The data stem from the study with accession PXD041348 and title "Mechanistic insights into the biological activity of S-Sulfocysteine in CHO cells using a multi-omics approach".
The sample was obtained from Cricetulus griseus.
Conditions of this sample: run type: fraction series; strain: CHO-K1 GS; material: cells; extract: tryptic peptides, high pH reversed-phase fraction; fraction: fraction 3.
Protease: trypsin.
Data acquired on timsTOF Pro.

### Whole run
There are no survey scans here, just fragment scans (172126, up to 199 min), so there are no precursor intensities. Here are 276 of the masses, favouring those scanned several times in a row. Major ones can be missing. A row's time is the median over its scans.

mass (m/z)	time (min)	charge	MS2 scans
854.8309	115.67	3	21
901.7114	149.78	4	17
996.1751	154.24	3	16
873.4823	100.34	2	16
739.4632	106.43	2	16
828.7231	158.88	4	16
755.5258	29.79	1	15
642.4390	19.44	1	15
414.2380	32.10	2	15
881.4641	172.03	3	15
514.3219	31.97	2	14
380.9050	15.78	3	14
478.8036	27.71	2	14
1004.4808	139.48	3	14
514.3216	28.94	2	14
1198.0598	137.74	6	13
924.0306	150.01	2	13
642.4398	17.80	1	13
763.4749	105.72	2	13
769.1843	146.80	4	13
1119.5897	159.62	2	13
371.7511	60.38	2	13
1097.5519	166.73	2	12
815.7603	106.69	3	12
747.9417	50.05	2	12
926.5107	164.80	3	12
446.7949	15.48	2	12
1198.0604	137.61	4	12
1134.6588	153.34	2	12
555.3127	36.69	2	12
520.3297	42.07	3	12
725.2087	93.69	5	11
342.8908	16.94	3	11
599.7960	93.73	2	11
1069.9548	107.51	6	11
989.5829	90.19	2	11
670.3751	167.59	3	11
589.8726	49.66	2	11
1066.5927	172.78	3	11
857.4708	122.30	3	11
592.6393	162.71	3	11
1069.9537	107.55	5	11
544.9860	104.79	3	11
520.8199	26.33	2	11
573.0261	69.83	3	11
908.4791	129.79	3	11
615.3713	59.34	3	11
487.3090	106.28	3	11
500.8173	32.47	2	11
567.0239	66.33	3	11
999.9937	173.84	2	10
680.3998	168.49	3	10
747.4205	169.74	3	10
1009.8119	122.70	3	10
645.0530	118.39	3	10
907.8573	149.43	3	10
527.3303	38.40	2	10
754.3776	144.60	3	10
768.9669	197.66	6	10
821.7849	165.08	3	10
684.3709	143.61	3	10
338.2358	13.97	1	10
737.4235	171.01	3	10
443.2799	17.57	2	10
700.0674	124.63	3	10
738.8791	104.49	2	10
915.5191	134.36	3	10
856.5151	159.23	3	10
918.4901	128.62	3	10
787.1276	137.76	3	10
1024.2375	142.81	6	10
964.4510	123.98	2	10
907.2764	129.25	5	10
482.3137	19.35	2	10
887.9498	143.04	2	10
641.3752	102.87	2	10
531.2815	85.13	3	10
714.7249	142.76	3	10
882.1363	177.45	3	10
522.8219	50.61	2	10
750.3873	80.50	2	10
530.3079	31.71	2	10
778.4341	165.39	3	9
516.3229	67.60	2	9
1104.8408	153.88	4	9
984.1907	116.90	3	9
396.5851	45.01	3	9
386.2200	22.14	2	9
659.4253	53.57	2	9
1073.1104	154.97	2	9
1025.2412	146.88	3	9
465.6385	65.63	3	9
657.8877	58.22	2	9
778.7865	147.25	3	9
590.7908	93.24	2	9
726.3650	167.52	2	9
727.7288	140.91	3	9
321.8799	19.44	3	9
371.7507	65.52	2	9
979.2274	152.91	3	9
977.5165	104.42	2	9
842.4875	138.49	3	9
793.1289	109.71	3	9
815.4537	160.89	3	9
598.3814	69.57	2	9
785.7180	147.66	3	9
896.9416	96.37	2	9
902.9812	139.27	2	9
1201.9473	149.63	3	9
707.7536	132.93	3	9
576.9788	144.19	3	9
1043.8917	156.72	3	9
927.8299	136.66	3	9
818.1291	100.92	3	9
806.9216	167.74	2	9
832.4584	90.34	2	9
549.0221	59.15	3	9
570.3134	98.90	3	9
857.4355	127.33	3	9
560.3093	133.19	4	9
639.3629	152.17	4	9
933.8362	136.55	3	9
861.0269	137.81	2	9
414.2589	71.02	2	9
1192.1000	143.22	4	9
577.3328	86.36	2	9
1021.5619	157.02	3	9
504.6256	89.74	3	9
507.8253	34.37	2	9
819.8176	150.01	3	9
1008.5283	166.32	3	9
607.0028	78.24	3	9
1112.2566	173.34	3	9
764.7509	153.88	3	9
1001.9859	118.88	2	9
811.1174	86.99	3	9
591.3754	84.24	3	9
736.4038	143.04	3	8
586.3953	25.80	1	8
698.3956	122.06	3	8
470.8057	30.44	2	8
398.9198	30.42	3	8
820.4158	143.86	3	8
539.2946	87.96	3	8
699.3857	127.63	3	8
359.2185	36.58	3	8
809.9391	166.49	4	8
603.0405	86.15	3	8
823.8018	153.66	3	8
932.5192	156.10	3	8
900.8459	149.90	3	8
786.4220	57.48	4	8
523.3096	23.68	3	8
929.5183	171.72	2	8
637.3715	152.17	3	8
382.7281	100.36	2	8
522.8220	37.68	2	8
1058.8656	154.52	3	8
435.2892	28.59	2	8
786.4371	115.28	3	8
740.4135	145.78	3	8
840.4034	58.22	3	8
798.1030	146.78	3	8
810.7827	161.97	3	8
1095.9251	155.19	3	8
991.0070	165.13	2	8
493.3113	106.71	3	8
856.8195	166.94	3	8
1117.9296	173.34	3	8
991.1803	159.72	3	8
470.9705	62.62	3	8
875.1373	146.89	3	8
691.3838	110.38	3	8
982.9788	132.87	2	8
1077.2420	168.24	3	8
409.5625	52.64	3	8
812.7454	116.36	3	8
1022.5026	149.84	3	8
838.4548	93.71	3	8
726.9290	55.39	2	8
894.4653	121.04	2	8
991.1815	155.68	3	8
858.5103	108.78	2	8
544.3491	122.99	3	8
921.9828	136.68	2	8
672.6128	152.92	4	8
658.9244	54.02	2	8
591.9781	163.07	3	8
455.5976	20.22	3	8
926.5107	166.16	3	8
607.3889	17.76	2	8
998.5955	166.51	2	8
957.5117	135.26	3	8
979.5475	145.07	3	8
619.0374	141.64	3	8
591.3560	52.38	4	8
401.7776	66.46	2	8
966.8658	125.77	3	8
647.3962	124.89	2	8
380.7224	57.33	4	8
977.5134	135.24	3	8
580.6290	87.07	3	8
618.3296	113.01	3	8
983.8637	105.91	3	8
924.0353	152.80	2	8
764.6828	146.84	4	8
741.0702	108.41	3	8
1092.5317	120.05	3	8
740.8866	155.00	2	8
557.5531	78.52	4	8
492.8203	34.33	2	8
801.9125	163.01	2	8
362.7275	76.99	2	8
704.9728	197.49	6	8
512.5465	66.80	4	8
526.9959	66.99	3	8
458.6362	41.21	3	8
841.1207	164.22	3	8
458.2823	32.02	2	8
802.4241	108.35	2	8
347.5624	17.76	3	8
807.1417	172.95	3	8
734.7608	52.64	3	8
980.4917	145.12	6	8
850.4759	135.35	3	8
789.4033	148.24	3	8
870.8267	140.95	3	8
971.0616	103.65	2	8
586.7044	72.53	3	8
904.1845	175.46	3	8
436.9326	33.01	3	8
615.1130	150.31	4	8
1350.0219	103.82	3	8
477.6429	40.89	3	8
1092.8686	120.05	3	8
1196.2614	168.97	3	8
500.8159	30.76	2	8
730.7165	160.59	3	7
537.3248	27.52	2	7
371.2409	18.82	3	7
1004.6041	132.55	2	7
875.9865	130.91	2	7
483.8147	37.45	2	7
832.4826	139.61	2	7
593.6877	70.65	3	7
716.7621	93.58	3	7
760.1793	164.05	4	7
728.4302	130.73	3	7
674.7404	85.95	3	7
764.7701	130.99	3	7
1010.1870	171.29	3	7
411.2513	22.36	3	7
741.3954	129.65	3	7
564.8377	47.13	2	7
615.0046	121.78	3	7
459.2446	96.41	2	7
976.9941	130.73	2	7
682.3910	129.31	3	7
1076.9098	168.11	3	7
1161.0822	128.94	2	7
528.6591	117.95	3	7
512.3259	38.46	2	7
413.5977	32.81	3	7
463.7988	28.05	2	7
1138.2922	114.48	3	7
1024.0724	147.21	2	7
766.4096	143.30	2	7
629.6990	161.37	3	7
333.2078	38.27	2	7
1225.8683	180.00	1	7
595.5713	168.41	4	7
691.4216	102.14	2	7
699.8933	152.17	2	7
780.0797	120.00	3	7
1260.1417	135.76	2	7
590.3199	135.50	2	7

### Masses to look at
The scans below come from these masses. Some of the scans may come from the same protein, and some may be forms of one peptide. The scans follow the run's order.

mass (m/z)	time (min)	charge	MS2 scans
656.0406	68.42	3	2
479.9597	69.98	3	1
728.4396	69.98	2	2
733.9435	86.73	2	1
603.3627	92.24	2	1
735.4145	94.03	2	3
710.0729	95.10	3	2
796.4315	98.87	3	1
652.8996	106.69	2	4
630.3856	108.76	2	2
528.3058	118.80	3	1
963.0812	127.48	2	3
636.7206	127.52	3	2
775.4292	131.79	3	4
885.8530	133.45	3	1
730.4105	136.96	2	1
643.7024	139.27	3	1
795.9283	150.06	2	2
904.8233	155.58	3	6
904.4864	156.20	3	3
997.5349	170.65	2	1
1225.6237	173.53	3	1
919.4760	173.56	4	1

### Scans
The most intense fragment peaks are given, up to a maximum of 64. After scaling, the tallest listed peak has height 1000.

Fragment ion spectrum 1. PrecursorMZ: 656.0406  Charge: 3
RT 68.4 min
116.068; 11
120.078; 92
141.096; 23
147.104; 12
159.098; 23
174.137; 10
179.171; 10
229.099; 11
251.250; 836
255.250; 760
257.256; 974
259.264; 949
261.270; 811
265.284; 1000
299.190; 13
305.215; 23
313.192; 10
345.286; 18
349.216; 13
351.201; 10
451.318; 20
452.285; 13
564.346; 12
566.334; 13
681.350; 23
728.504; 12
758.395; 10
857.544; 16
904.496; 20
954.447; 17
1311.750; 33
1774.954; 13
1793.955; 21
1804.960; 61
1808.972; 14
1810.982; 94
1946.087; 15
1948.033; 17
Fragment assignments: 120.078 (imm F), 305.215 (cleaved tag), 681.350 (b3+), 451.318 (y1+), 954.447 (b6+), 452.285 (b1+), 564.346 (y4++), 758.395 (b8++)
Best candidate: (tmtpro)-FNDGTDEK(tmtpro)K(tmtpro) (prob. 0.90)

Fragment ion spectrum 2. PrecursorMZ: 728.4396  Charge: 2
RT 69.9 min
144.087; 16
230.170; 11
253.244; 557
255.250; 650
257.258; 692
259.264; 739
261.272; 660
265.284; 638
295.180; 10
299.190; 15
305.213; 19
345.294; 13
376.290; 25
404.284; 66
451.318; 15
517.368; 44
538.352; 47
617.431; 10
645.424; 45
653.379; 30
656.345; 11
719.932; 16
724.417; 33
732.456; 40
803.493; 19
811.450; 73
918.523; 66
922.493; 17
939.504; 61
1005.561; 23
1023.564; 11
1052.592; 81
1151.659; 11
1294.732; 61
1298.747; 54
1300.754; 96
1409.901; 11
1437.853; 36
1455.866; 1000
Fragment assignments: 1455.866 (prec+), 1052.592 (y7+), 811.450 (y5+), 404.284 (b1+), 918.523 (b6+), 939.504 (y6+), 538.352 (y2+), 645.424 (b3+), 517.368 (b2+), 732.456 (b4+), 724.417 (y4+), 653.379 (y3+), 376.290 (a1+), 1005.561 (b7+), 803.493 (b5+), 305.213 (cleaved tag), 719.932 (prec-NH3++), 451.318 (y1+), 617.431 (a3+)
Best candidate: (tmtpro)-VIQSADSK(tmtpro) (prob. 0.90)

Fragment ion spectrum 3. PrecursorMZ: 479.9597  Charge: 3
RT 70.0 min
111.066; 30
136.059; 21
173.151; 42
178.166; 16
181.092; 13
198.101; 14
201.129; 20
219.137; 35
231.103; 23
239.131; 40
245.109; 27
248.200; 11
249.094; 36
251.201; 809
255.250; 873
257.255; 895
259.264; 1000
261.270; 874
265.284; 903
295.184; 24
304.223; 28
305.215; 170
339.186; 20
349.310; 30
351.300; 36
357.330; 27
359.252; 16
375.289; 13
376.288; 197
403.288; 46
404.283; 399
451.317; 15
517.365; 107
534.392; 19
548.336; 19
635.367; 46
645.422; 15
Fragment assignments: 404.283 (b1+), 376.288 (a1+), 305.215 (cleaved tag), 517.365 (b2+), 635.367 (y3+), 645.422 (b3+), 451.317 (y1+)
Best candidate: (tmtpro)-VIQSADS(-h2o)K(tmtpro) (prob. 0.20); else (tmtpro)-VIQSAD(-h2o)SK(tmtpro) (prob. 0.15)
Positional isomers that this scan does not fully resolve.

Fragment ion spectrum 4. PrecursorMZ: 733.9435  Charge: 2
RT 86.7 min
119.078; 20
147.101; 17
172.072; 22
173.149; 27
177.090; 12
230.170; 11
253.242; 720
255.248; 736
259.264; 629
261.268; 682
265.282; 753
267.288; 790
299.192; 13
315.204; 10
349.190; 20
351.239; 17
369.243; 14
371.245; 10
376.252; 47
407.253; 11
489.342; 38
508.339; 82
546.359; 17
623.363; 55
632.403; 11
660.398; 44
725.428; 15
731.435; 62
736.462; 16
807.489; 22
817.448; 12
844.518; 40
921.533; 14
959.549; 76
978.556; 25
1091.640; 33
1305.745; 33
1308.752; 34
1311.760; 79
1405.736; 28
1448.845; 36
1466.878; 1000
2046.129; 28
Fragment assignments: 1466.878 (prec+), 508.339 (y2+), 959.549 (b7+), 731.435 (b5+), 623.363 (y3+), 376.252 (b1+), 660.398 (b4+), 844.518 (b6+), 489.342 (b2+), 1091.640 (y8+), 978.556 (y7+), 807.489 (y5+), 546.359 (b3+), 736.462 (y4+), 725.428 (prec-NH3++), 921.533 (y6+), 632.403 (a4+)
Best candidate: (tmtpro)-ALGNAIDGK(tmtpro) (prob. 0.90)

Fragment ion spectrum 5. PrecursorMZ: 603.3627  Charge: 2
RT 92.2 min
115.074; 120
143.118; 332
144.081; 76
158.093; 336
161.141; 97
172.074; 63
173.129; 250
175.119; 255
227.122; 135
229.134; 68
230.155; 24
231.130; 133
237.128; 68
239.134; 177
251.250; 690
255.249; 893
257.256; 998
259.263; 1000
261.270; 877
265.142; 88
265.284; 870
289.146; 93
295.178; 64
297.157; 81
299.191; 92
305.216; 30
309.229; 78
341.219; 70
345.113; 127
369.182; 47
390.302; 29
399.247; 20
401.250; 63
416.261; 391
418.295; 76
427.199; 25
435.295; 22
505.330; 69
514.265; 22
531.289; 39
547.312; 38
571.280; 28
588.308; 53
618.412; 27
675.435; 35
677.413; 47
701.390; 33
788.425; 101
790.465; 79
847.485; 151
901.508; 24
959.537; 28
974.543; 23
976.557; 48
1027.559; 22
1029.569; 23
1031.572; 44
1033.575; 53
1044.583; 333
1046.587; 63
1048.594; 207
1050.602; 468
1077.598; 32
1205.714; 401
Fragment assignments: 1205.714 (prec+), 416.261 (y4+), 158.093 (y1-NH3+), 175.119 (y1+), 847.485 (b6+), 788.425 (y8+), 790.465 (b5+), 418.295 (b1+), 505.330 (b2+), 588.308 (y6+), 531.289 (y5+), 675.435 (b4+), 701.390 (y7+), 305.216 (cleaved tag), 390.302 (a1+), 571.280 (y6-NH3+), 618.412 (b3+), 514.265 (y5-NH3+)
Best candidate: (tmtpro)-LSIGDGIAR (prob. 0.99)

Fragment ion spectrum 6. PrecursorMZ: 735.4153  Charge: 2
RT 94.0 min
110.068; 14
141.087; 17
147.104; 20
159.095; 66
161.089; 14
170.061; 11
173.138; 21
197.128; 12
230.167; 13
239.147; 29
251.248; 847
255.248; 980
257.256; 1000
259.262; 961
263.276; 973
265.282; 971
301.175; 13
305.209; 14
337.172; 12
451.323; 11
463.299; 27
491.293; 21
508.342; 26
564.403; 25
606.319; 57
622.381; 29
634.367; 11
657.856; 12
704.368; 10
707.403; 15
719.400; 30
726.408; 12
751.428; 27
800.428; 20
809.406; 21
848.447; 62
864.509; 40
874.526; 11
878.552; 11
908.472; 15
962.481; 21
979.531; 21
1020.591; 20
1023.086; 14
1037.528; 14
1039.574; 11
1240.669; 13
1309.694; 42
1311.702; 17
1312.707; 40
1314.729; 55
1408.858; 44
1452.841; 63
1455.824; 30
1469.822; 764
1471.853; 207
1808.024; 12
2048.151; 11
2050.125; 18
Fragment assignments: 1469.822 (prec+), 848.447 (b4+), 606.319 (b2+), 864.509 (y5+), 719.400 (b3+), 622.381 (y3+), 463.299 (a1+), 751.428 (y4+), 508.342 (y2+), 962.481 (b5+), 979.531 (y6+), 491.293 (b1+), 726.408 (prec-H2O++), 451.323 (y1+)
Best candidate: (tmtpro)-WDLENGK(tmtpro) (prob. 0.85)

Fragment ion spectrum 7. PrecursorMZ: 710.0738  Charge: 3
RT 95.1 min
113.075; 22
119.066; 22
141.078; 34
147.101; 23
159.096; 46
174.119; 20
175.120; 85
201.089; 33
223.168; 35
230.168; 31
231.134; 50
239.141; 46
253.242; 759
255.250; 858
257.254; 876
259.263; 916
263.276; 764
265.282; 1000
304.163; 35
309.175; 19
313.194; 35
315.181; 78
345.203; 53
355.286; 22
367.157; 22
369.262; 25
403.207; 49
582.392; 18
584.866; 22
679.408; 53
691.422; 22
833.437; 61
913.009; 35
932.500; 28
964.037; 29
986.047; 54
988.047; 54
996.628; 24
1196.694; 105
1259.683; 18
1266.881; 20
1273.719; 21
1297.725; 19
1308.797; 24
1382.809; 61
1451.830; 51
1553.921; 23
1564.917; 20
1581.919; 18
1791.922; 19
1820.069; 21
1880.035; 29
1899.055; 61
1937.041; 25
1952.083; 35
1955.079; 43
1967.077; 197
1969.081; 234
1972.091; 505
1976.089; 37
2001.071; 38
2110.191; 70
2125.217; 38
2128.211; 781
Fragment assignments: 2128.211 (prec+), 1196.694 (b6+), 175.120 (y1+), 1382.809 (b8+), 833.437 (y7+), 1451.830 (b9-H2O+), 304.163 (y2+), 932.500 (y8+), 369.262 (b1++), 1937.041 (b13-NH3+), 996.628 (b4+), 1564.917 (b10-H2O+)
Best candidate: (tmtpro)-K(tmtpro)TGTAEVSSILEER (prob. 0.85)

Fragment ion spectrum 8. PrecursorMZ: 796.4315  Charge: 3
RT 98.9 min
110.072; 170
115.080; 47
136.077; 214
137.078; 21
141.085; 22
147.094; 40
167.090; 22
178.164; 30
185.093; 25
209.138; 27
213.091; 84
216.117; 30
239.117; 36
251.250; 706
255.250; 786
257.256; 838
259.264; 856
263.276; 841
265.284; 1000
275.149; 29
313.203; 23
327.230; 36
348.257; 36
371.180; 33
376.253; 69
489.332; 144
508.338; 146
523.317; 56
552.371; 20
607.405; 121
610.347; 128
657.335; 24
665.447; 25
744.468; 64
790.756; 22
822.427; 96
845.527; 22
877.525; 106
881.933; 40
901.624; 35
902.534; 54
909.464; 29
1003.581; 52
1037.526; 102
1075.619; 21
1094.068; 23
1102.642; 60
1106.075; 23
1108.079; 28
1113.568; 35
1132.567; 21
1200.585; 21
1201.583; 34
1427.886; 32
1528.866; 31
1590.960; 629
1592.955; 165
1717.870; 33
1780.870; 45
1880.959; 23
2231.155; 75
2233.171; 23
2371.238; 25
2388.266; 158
Fragment assignments: 136.077 (imm Y), 110.072 (imm H), 508.338 (y2+), 610.347 (b3+), 607.405 (y3+), 1037.526 (b7+), 822.427 (b5+), 376.253 (b1+), 744.468 (y4+), 523.317 (b2+), 902.534 (y6+), 1003.581 (y7+), 1780.870 (b14+), 881.933 (b14-H2O++), 348.257 (a1+), 909.464 (b6+), 845.527 (y5+), 790.756 (prec-NH3+++), 1200.585 (b8+)
Best candidate: (tmtpro)-AFSPDSQYLATGTHVGK(tmtpro) (prob. 0.99)

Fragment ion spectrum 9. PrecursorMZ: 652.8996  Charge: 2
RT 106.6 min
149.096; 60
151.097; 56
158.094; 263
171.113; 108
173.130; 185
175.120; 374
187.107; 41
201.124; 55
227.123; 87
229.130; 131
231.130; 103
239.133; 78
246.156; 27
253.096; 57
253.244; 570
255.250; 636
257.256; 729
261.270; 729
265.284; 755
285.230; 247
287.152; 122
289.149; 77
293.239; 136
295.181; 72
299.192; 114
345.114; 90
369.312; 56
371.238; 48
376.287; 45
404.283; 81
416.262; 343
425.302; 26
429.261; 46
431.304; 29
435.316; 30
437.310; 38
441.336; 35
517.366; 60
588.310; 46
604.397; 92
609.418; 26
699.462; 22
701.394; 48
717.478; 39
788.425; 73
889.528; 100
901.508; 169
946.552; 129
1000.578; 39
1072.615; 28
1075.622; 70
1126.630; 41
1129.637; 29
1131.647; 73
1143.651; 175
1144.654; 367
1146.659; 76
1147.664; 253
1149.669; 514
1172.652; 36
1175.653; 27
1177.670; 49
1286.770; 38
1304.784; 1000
Compared with scan 5, the neutral mass is about 99.07 Da heavier. Recurring here: that scan's y1+, y4+, y6+, y7+ and y8+. Shifted by that mass: scan 5's b1+ to 517.366 (b2+ here), b2+ to 604.397 (b3+ here), b3+ to 717.478 (b4+ here), b5+ to 889.528 (b6+ here), b6+ to 946.552 (b7+ here).
Fragment assignments: 1304.784 (prec+), 175.120 (y1+), 416.262 (y4+), 158.094 (y1-NH3+), 901.508 (y9+), 229.130 (y2-NH3+), 946.552 (b7+), 889.528 (b6+), 604.397 (b3+), 404.283 (b1+), 788.425 (y8+), 517.366 (b2+), 701.394 (y7+), 588.310 (y6+), 376.287 (a1+), 717.478 (b4+), 246.156 (y2+)
Best candidate: (tmtpro)-VLSIGDGIAR (prob. 0.99)

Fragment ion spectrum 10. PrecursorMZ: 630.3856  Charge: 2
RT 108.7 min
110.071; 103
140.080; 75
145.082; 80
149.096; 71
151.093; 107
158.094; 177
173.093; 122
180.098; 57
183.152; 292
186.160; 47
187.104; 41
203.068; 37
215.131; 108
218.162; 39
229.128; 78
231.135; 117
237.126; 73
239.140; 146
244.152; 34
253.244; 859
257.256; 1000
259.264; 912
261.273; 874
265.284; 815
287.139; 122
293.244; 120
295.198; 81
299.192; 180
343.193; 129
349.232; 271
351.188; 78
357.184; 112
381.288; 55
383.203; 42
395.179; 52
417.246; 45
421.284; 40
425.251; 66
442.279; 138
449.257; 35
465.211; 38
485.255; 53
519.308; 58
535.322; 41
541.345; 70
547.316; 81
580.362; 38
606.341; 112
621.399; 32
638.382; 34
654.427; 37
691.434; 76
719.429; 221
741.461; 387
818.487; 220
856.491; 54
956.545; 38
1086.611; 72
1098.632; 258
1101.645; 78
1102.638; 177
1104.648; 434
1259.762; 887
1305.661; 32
Fragment assignments: 1259.762 (prec+), 741.461 (y7+), 719.429 (b4+), 818.487 (b5+), 158.094 (y1-NH3+), 442.279 (y4+), 606.341 (b3+), 691.434 (a4+), 541.345 (y5+), 425.251 (y4-NH3+), 519.308 (b2+), 856.491 (y8+), 654.427 (y6+)
Best candidate: (tmtpro)-VDSLVPIGR (prob. 0.80)

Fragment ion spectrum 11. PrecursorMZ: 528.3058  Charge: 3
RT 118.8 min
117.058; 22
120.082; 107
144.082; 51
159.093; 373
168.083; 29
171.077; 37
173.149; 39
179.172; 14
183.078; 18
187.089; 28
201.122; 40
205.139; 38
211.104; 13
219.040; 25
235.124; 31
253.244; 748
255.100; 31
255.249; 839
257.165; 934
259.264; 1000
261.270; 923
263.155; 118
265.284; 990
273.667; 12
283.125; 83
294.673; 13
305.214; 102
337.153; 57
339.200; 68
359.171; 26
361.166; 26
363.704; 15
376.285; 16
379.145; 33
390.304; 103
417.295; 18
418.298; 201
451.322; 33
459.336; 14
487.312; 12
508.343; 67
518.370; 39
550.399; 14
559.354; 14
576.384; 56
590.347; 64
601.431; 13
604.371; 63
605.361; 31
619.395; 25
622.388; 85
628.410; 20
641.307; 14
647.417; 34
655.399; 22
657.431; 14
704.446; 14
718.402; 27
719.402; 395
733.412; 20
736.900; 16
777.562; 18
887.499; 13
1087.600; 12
Against scan 6, this peptide measures about 113.08 Da heavier. The peaks in common include scan 6's y1+, y2+ and y3+. Moved by the same mass: scan 6's b1+ to 604.371 (b2+ here), b2+ to 719.402 (b3+ here).
Fragment assignments: 719.402 (b3+), 159.093 (imm W), 418.298 (b1+), 390.304 (a1+), 305.214 (cleaved tag), 622.388 (y3+), 508.343 (y2+), 604.371 (b2+), 576.384 (a2+), 451.322 (y1+), 605.361 (y3-NH3+), 733.412 (y4-H2O+)
Best candidate: (tmtpro)-LWDLENGK(tmtpro) (prob. 0.98)

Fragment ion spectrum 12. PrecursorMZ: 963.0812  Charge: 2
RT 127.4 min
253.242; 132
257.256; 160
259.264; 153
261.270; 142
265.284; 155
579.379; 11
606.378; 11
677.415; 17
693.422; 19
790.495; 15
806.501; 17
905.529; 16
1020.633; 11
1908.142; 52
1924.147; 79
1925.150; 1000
Fragment assignments: 1925.150 (prec+), 693.422 (y3+), 806.501 (y4+), 677.415 (b4+), 905.529 (b6+), 790.495 (b5+), 579.379 (y2+), 1020.633 (y6+), 606.378 (b3+)
Best candidate: (tmtpro)-TSIAIDTIINQK(tmtpro) (prob. 0.90)

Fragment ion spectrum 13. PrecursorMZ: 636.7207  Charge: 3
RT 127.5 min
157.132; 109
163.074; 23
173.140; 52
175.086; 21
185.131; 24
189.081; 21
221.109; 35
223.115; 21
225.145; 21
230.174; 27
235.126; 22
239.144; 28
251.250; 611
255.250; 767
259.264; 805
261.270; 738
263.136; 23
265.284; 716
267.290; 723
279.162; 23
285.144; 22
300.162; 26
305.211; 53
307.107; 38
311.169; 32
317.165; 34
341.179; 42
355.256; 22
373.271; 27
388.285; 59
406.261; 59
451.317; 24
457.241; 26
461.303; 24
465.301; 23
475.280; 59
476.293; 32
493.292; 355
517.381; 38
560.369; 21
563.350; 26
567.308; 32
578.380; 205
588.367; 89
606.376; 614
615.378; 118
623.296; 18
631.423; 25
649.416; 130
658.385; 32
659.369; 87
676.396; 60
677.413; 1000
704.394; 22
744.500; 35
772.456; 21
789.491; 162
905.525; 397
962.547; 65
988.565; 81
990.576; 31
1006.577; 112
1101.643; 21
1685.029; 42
Fragment assignments: 677.413 (b4+), 606.376 (b3+), 905.525 (b6+), 493.292 (b2+), 578.380 (a3+), 649.416 (a4+), 1006.577 (b7+), 588.367 (b3-H2O+), 659.369 (y3-NH3+), 988.565 (b7-H2O+), 676.396 (y3+), 406.261 (b1+), 475.280 (b2-H2O+), 305.211 (cleaved tag), 658.385 (y3-H2O+), 451.317 (y1+), 465.301 (a2+), 772.456 (y4-NH3+), 1101.643 (b8-H2O+)
Best candidate: (tmtpro)-TSIAIDTIIN(-nh3)QK(tmtpro) (prob. 0.25); else (tmtpro)-TSIAIDTIINQ(-nh3)K(tmtpro) (prob. 0.15)
Positional isomers that this scan does not fully resolve.

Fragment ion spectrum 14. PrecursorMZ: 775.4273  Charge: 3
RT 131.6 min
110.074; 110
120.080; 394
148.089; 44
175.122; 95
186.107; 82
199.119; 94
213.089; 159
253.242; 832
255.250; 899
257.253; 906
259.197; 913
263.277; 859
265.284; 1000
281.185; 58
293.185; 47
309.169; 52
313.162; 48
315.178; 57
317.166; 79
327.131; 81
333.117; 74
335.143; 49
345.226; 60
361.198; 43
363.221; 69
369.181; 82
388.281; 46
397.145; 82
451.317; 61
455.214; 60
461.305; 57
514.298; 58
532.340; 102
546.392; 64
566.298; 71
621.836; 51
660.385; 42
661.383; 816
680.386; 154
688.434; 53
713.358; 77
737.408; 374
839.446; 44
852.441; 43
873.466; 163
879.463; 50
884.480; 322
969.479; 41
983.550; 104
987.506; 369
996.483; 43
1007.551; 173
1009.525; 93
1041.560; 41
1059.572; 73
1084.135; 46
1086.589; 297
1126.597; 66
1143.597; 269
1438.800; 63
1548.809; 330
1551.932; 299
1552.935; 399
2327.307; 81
Fragment assignments: 661.383 (b3+), 120.080 (imm F), 737.408 (y4+), 987.506 (b6+), 1548.809 (y12-H2O+), 884.480 (y5+), 1086.589 (b7+), 1143.597 (b8+), 873.466 (b5+), 680.386 (y3+), 983.550 (y6+), 532.340 (b2+), 327.131 (int(PDN)), 451.317 (y1+), 455.214 (int(LEPD)), 660.385 (y10-H2O++), 969.479 (b6-H2O+)
Best candidate: (tmtpro)-NLEPDNVGVVVFGNDK(tmtpro) (prob. 0.99)

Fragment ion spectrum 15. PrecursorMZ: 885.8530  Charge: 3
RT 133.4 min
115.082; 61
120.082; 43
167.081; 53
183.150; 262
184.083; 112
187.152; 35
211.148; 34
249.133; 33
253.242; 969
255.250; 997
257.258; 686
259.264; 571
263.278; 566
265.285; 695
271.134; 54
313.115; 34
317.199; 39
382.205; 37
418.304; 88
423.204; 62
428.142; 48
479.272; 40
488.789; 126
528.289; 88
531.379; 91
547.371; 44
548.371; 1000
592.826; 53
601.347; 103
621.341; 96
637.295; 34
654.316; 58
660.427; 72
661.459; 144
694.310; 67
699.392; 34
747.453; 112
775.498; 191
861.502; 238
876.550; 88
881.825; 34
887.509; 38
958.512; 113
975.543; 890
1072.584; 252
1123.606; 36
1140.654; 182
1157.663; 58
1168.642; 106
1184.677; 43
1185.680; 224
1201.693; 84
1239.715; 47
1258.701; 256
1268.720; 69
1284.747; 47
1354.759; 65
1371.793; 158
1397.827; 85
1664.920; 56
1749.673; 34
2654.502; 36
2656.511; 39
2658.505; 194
Fragment assignments: 548.371 (y2+), 975.543 (b6+), 1258.701 (y9+), 1072.584 (b7+), 861.502 (b5+), 1185.680 (b8+), 775.498 (y4+), 1371.793 (y10+), 661.459 (y3+), 958.512 (b6-NH3+), 747.453 (b4+), 1168.642 (b8-NH3+), 601.347 (y8++), 621.341 (y9-NH3++), 531.379 (b2+), 876.550 (y5+), 418.304 (b1+), 1397.827 (b10+), 1201.693 (y8+), 660.427 (b3+), 1354.759 (y10-NH3+), 654.316 (int(PNNTNL)), 592.826 (y8-NH3++), 1284.747 (b9+), 1184.677 (y8-NH3+)
Best candidate: (tmtpro)-LIESNNPIVLGPNNTNLPK(tmtpro) (prob. 0.99)

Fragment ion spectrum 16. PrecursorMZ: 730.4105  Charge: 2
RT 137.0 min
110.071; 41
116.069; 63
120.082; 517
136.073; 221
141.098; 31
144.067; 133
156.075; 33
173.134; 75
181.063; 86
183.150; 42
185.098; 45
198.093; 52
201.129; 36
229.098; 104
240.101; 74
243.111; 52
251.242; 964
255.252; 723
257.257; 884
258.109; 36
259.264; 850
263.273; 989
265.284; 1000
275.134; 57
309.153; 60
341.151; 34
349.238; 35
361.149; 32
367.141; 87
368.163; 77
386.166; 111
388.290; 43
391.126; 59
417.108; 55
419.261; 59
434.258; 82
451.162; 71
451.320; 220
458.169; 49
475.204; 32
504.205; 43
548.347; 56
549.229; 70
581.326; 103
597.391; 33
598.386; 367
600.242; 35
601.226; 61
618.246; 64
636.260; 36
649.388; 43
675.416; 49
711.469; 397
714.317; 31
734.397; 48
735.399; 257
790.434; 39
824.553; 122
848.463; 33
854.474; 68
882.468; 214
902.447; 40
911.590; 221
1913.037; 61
Fragment assignments: 120.082 (imm F), 711.469 (y3+), 598.386 (y2+), 911.590 (y5+), 136.073 (imm Y), 451.320 (y1+), 144.067 (b1+), 824.553 (y4+), 386.166 (b3+), 240.101 (b2-H2O+), 549.229 (b4+), 618.246 (b5-H2O+), 116.069 (a1+), 636.260 (b5+), 258.109 (b2+)
Best candidate: (ac)-TNQYSILFK(tmtpro) (prob. 0.99)

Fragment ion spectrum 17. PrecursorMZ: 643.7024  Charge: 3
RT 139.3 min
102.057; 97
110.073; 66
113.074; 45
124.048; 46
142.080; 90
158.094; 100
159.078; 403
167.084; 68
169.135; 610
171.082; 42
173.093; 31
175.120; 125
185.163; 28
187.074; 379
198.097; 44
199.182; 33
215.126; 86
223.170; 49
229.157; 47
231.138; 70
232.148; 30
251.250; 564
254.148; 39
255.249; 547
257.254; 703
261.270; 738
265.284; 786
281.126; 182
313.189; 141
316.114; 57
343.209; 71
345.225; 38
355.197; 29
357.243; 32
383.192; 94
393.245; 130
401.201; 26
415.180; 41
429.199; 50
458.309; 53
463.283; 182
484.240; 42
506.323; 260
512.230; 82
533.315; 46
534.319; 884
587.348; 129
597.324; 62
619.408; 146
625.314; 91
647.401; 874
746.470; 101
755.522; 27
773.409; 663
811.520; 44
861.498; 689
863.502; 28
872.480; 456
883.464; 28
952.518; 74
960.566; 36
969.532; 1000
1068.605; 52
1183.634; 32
Fragment assignments: 969.532 (y9+), 534.319 (b3+), 647.401 (b4+), 861.498 (b6+), 773.409 (y7+), 872.480 (y8+), 506.323 (a3+), 463.283 (b2+), 619.408 (a4+), 587.348 (y5+), 175.120 (y1+), 746.470 (b5+), 158.094 (y1-NH3+), 383.192 (int(PVGE)), 625.314 (int(PVGEEL)), 512.230 (int(PVGEE)), 952.518 (y9-NH3+), 316.114 (int(GEE)), 458.309 (y4+), 1068.605 (y10+), 429.199 (int(GEEL)), 415.180 (int(VGEE)), 254.148 (int(PVG)), 345.225 (y3+), 960.566 (b7+), 1183.634 (y11+)
Best candidate: (tmtpro)-TGAIVDVPVGEELLGR (prob. 0.99)

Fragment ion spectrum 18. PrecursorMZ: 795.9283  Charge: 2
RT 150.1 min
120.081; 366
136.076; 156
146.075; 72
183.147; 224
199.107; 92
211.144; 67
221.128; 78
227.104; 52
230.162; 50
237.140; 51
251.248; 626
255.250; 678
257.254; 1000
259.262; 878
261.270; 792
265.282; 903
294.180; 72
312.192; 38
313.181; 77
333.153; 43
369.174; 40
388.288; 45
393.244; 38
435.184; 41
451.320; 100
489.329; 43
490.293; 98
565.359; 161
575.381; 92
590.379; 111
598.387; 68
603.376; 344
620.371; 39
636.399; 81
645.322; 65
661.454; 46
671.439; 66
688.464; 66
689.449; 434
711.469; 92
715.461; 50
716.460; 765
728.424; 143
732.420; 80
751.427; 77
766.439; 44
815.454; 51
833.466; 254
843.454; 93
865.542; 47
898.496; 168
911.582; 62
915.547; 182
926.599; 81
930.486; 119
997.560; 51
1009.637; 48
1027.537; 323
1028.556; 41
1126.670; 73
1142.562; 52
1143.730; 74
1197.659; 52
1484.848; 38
Against scan 16, this peptide measures about 131.04 Da heavier. The peaks in common include that scan's y1+, y2+, y3+ and y5+.
Fragment assignments: 120.081 (imm F), 136.076 (imm Y), 451.320 (y1+), 711.469 (y3+), 598.387 (y2+), 911.582 (y5+)
Best candidate: (ac)-MTNQYSILFK(tmtpro) (prob. 0.90)
Looks chimeric with: (tmtpro)-QGLLPLTFADPSDYNK(tmtpro), 3+, precursor 796.44. Ions: 490.293 (b2+), 565.359 (y2+), 603.376 (b3+), 716.460 (b4+), 728.424 (y3+), 843.454 (y4+), 926.599 (b6+), 930.486 (y5+), 1027.537 (y6+), 1142.562 (y7+)

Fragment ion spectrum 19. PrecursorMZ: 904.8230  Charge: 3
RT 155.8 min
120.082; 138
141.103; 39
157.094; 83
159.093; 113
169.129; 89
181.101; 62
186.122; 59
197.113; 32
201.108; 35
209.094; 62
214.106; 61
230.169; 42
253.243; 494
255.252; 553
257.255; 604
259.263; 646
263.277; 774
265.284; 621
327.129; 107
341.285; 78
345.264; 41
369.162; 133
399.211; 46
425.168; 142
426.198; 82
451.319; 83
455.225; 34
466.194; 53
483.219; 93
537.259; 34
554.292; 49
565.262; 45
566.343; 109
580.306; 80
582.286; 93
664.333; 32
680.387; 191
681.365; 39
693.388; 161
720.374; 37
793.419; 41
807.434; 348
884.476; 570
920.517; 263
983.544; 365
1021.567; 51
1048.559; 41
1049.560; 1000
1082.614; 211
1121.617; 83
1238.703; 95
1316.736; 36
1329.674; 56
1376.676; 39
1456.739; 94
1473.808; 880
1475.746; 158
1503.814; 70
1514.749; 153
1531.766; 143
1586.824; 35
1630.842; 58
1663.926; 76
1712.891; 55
Compared with scan 14, the neutral mass is about 388.19 Da heavier. The peaks in common include that scan's y1+, y3+, y5+ and y6+. Moved by the same mass: that scan's b2+ to 920.517 (b6+ here), b3+ to 1049.560 (b7+ here), b8+ to 1531.766 (b12+ here).
Fragment assignments: 1049.560 (b7+), 884.476 (y5+), 983.544 (y6+), 807.434 (b5+), 920.517 (b6+), 1082.614 (y7+), 680.387 (y3+), 693.388 (b4+), 1514.749 (b12-NH3+), 1531.766 (b12+), 120.082 (imm F), 566.343 (y2+), 327.129 (int(PDN)), 1238.703 (y9+), 1456.739 (b11-H2O+), 582.286 (int(PDNVGV)), 483.219 (int(PDNVG)), 451.319 (y1+), 426.198 (int(PDNV)), 580.306 (b3+), 1630.842 (b13+), 1712.891 (b14-NH3+), 1021.567 (a7+)
Best candidate: (tmtpro)-GMSLNLEPDNVGVVVFGNDK(tmtpro) (prob. 0.99)

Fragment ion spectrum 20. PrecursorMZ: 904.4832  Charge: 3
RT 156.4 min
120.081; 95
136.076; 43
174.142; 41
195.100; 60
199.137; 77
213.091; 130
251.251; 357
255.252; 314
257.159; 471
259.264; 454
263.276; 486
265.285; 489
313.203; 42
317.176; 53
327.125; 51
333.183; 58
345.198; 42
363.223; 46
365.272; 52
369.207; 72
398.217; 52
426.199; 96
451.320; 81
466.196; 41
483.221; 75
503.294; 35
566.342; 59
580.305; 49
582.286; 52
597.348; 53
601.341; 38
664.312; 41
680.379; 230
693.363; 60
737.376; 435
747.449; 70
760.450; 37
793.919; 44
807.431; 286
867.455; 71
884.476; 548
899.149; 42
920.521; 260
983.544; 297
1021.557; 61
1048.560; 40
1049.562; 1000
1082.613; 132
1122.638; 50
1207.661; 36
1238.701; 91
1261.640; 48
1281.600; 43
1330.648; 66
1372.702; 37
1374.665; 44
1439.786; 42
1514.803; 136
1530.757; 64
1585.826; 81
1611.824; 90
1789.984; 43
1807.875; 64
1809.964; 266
Fragment assignments: 884.476 (y5+), 983.544 (y6+), 680.379 (y3+), 1082.613 (y7+), 120.081 (imm F), 1238.701 (y9+), 451.320 (y1+), 369.207 (y4++), 867.455 (y5-NH3+), 566.342 (y2+), 580.305 (b3+), 1374.665 (b10+)
Best candidate: (tmtpro)-GMSLN(-nh3)LEP(ox)DNVGVVVFGNDK(tmtpro) (prob. 0.35); else (tmtpro)-GM(ox)SLNLEPDN(-nh3)VGVVVFGNDK(tmtpro) (prob. 0.20); else (tmtpro)-GM(ox)SLN(-nh3)LEPDNVGVVVFGNDK(tmtpro) (prob. 0.15)
Positional isomers that this scan does not fully resolve.

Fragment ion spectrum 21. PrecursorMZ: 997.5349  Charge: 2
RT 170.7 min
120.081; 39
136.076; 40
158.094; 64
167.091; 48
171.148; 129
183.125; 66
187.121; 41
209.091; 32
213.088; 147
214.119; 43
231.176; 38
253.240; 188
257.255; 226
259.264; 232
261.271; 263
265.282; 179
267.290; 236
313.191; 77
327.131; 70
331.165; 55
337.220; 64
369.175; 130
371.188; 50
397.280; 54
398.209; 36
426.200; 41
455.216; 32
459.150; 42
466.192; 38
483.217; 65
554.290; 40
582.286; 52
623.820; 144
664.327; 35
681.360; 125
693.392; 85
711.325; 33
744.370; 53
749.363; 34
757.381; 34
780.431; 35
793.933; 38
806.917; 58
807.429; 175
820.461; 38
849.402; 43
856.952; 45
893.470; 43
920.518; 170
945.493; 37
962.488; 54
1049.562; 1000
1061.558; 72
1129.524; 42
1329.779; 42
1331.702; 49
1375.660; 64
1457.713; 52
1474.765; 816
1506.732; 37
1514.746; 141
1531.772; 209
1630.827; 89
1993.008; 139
Against scan 19, this peptide measures about 718.39 Da lighter. The peaks in common include that scan's b4+, b5+, b6+, b7+, b12+ and b13+.
Fragment assignments: 1049.562 (b7+), 1474.765 (b11+), 1531.772 (b12+), 807.429 (b5+), 920.518 (b6+), 213.088 (int(PD)), 1514.746 (b12-NH3+), 1630.827 (b13+), 693.392 (b4+), 327.131 (int(PDN)), 483.217 (int(PDNVG)), 1375.660 (b10+), 582.286 (int(PDNVGV)), 1457.713 (b11-NH3+), 214.119 (int(NV)), 426.200 (int(PDNV)), 120.081 (imm F), 945.493 (y9+), 455.216 (int(LEPD))
Best candidate: (tmtpro)-GMSLNLEPDNVGVVVF (prob. 0.99)

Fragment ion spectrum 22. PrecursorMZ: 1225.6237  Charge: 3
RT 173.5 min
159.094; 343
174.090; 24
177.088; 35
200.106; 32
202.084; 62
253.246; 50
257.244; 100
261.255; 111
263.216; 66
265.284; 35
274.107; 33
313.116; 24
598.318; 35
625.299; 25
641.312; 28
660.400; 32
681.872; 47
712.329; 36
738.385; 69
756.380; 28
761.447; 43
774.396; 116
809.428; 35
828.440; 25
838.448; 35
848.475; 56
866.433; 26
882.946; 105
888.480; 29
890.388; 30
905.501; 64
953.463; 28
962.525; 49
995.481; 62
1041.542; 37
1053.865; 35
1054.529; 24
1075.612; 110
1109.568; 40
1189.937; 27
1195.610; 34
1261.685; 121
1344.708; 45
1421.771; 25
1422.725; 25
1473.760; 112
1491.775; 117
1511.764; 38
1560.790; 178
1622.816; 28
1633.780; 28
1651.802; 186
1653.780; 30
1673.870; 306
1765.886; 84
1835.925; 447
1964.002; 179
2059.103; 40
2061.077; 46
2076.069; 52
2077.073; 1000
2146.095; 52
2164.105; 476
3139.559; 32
Fragment assignments: 2077.073 (b16+), 2164.105 (b17+), 1835.925 (b14+), 159.094 (imm W), 1651.802 (b12+), 1964.002 (b15+), 1261.685 (b9+), 1491.775 (b11+), 774.396 (y7+), 1473.760 (b11-H2O+), 1075.612 (b8+), 905.501 (b6+), 202.084 (int(NS)), 848.475 (b5+), 2146.095 (b17-H2O+), 962.525 (b7+), 1344.708 (b10-H2O+), 761.447 (b4+), 1511.764 (y14+), 177.088 (y2+), 274.107 (y3-NH3+), 660.400 (b3+), 888.480 (b6-NH3+), 1633.780 (b12-H2O+), 756.380 (y7-H2O+)
Best candidate: (tmtpro)-QVQTSGGLWTEC(cam)IAQLSPEQQAAIQELLNSA (prob. 0.99)

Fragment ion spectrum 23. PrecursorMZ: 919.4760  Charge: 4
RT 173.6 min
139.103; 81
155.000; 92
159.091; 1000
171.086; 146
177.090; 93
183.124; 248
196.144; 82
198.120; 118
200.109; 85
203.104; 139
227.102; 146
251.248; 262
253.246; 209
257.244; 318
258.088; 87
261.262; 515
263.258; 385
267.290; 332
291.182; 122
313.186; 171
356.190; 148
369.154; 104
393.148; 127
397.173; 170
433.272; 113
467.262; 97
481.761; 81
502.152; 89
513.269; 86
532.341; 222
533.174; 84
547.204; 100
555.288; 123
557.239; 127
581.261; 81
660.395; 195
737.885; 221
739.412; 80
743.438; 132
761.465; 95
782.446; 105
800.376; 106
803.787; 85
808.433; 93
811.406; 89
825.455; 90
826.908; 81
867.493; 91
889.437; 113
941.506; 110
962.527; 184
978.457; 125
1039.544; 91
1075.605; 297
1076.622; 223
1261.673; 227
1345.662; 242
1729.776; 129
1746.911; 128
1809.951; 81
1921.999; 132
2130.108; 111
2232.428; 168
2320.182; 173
Same neutral mass as scan 22, in a different charge state and at about the same time. Shared peaks include that scan's b3+, b7+, b8+, b9+ and y2+.
Fragment assignments: 159.091 (imm W), 1075.605 (b8+), 1261.673 (b9+), 532.341 (b2+), 660.395 (b3+), 962.527 (b7+), 313.186 (int(IAQ)), 743.438 (b4-H2O+), 1746.911 (b13-H2O+), 433.272 (b1+), 941.506 (y9-NH3+), 177.090 (y2+), 811.406 (y30++++)
Best candidate: (tmtpro)-QVQTSGGLWTEC(cam)IAQLSPEQQAAIQELLNSA (prob. 0.60)

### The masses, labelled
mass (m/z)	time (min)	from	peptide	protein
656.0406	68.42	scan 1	(tmtpro)-FNDGTDEK(tmtpro)K(tmtpro)	Atp5f1a
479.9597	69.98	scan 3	(tmtpro)-VIQSADS(-h2o)K(tmtpro) (only a guess)	Ipo5, if the peptide is right
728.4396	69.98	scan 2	(tmtpro)-VIQSADSK(tmtpro)	Ipo5
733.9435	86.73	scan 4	(tmtpro)-ALGNAIDGK(tmtpro)	Atp5f1a
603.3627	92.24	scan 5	(tmtpro)-LSIGDGIAR	Atp5f1a
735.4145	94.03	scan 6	(tmtpro)-WDLENGK(tmtpro)	Superkiller complex protein 8 (A0A061I8X0)
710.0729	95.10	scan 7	(tmtpro)-K(tmtpro)TGTAEVSSILEER	Atp5f1a
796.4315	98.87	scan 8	(tmtpro)-AFSPDSQYLATGTHVGK(tmtpro)	Superkiller complex protein 8 (A0A061I8X0)
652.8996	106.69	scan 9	(tmtpro)-VLSIGDGIAR	Atp5f1a
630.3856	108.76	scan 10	(tmtpro)-VDSLVPIGR (uncertain)	Atp5f1a, if the peptide is right
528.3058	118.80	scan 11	(tmtpro)-LWDLENGK(tmtpro)	Superkiller complex protein 8 (A0A061I8X0)
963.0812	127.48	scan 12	(tmtpro)-TSIAIDTIINQK(tmtpro)	Atp5f1a
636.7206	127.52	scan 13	(tmtpro)-TSIAIDTIIN(-nh3)QK(tmtpro) (only a guess)	Atp5f1a, if the peptide is right
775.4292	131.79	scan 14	(tmtpro)-NLEPDNVGVVVFGNDK(tmtpro)	Atp5f1a
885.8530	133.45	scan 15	(tmtpro)-LIESNNPIVLGPNNTNLPK(tmtpro)	Ipo5
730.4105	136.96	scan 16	(ac)-TNQYSILFK(tmtpro)	Superkiller complex protein 8 (A0A061I8X0)
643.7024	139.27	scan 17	(tmtpro)-TGAIVDVPVGEELLGR	Atp5f1a
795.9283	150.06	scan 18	(ac)-MTNQYSILFK(tmtpro)	Superkiller complex protein 8 (A0A061I8X0)
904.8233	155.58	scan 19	(tmtpro)-GMSLNLEPDNVGVVVFGNDK(tmtpro)	Atp5f1a
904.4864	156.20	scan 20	(tmtpro)-GMSLN(-nh3)LEP(ox)DNVGVVVFGNDK(tmtpro) (only a guess)	Atp5f1a, if the peptide is right
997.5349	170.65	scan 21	(tmtpro)-GMSLNLEPDNVGVVVF	Atp5f1a
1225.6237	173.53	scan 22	(tmtpro)-QVQTSGGLWTEC(cam)IAQLSPEQQAAIQELLNSA	Ipo5
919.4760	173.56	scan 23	(tmtpro)-QVQTSGGLWTEC(cam)IAQLSPEQQAAIQELLNSA (uncertain)	Ipo5, if the peptide is right

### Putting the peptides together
- Scans 1, 4, 5, 7, 9, 12, 14, 17, 19 and 21: 10 peptides of ATP synthase subunit alpha (Atp5f1a, A0A061ICE4). These scans cover residues 45-58, 74-83, 104-123, 134-149, 153-161, 219-230 and 232-240 of its 553 residues. Scans 10, 13 and 20 may belong here too.
- Scans 2, 15 and 22: 3 peptides of Importin-5 (Ipo5, A0A9J7F3T2). These scans cover residues 926-933, 991-1009 and 1039-1069 of its 1069 residues. Scans 3 and 23 may belong here too.
- Scans 6, 8, 11, 16 and 18: 5 peptides of Superkiller complex protein 8 (H671_4g11830, A0A061I8X0). These scans cover residues 40-49, 129-136 and 152-168 of its 344 residues.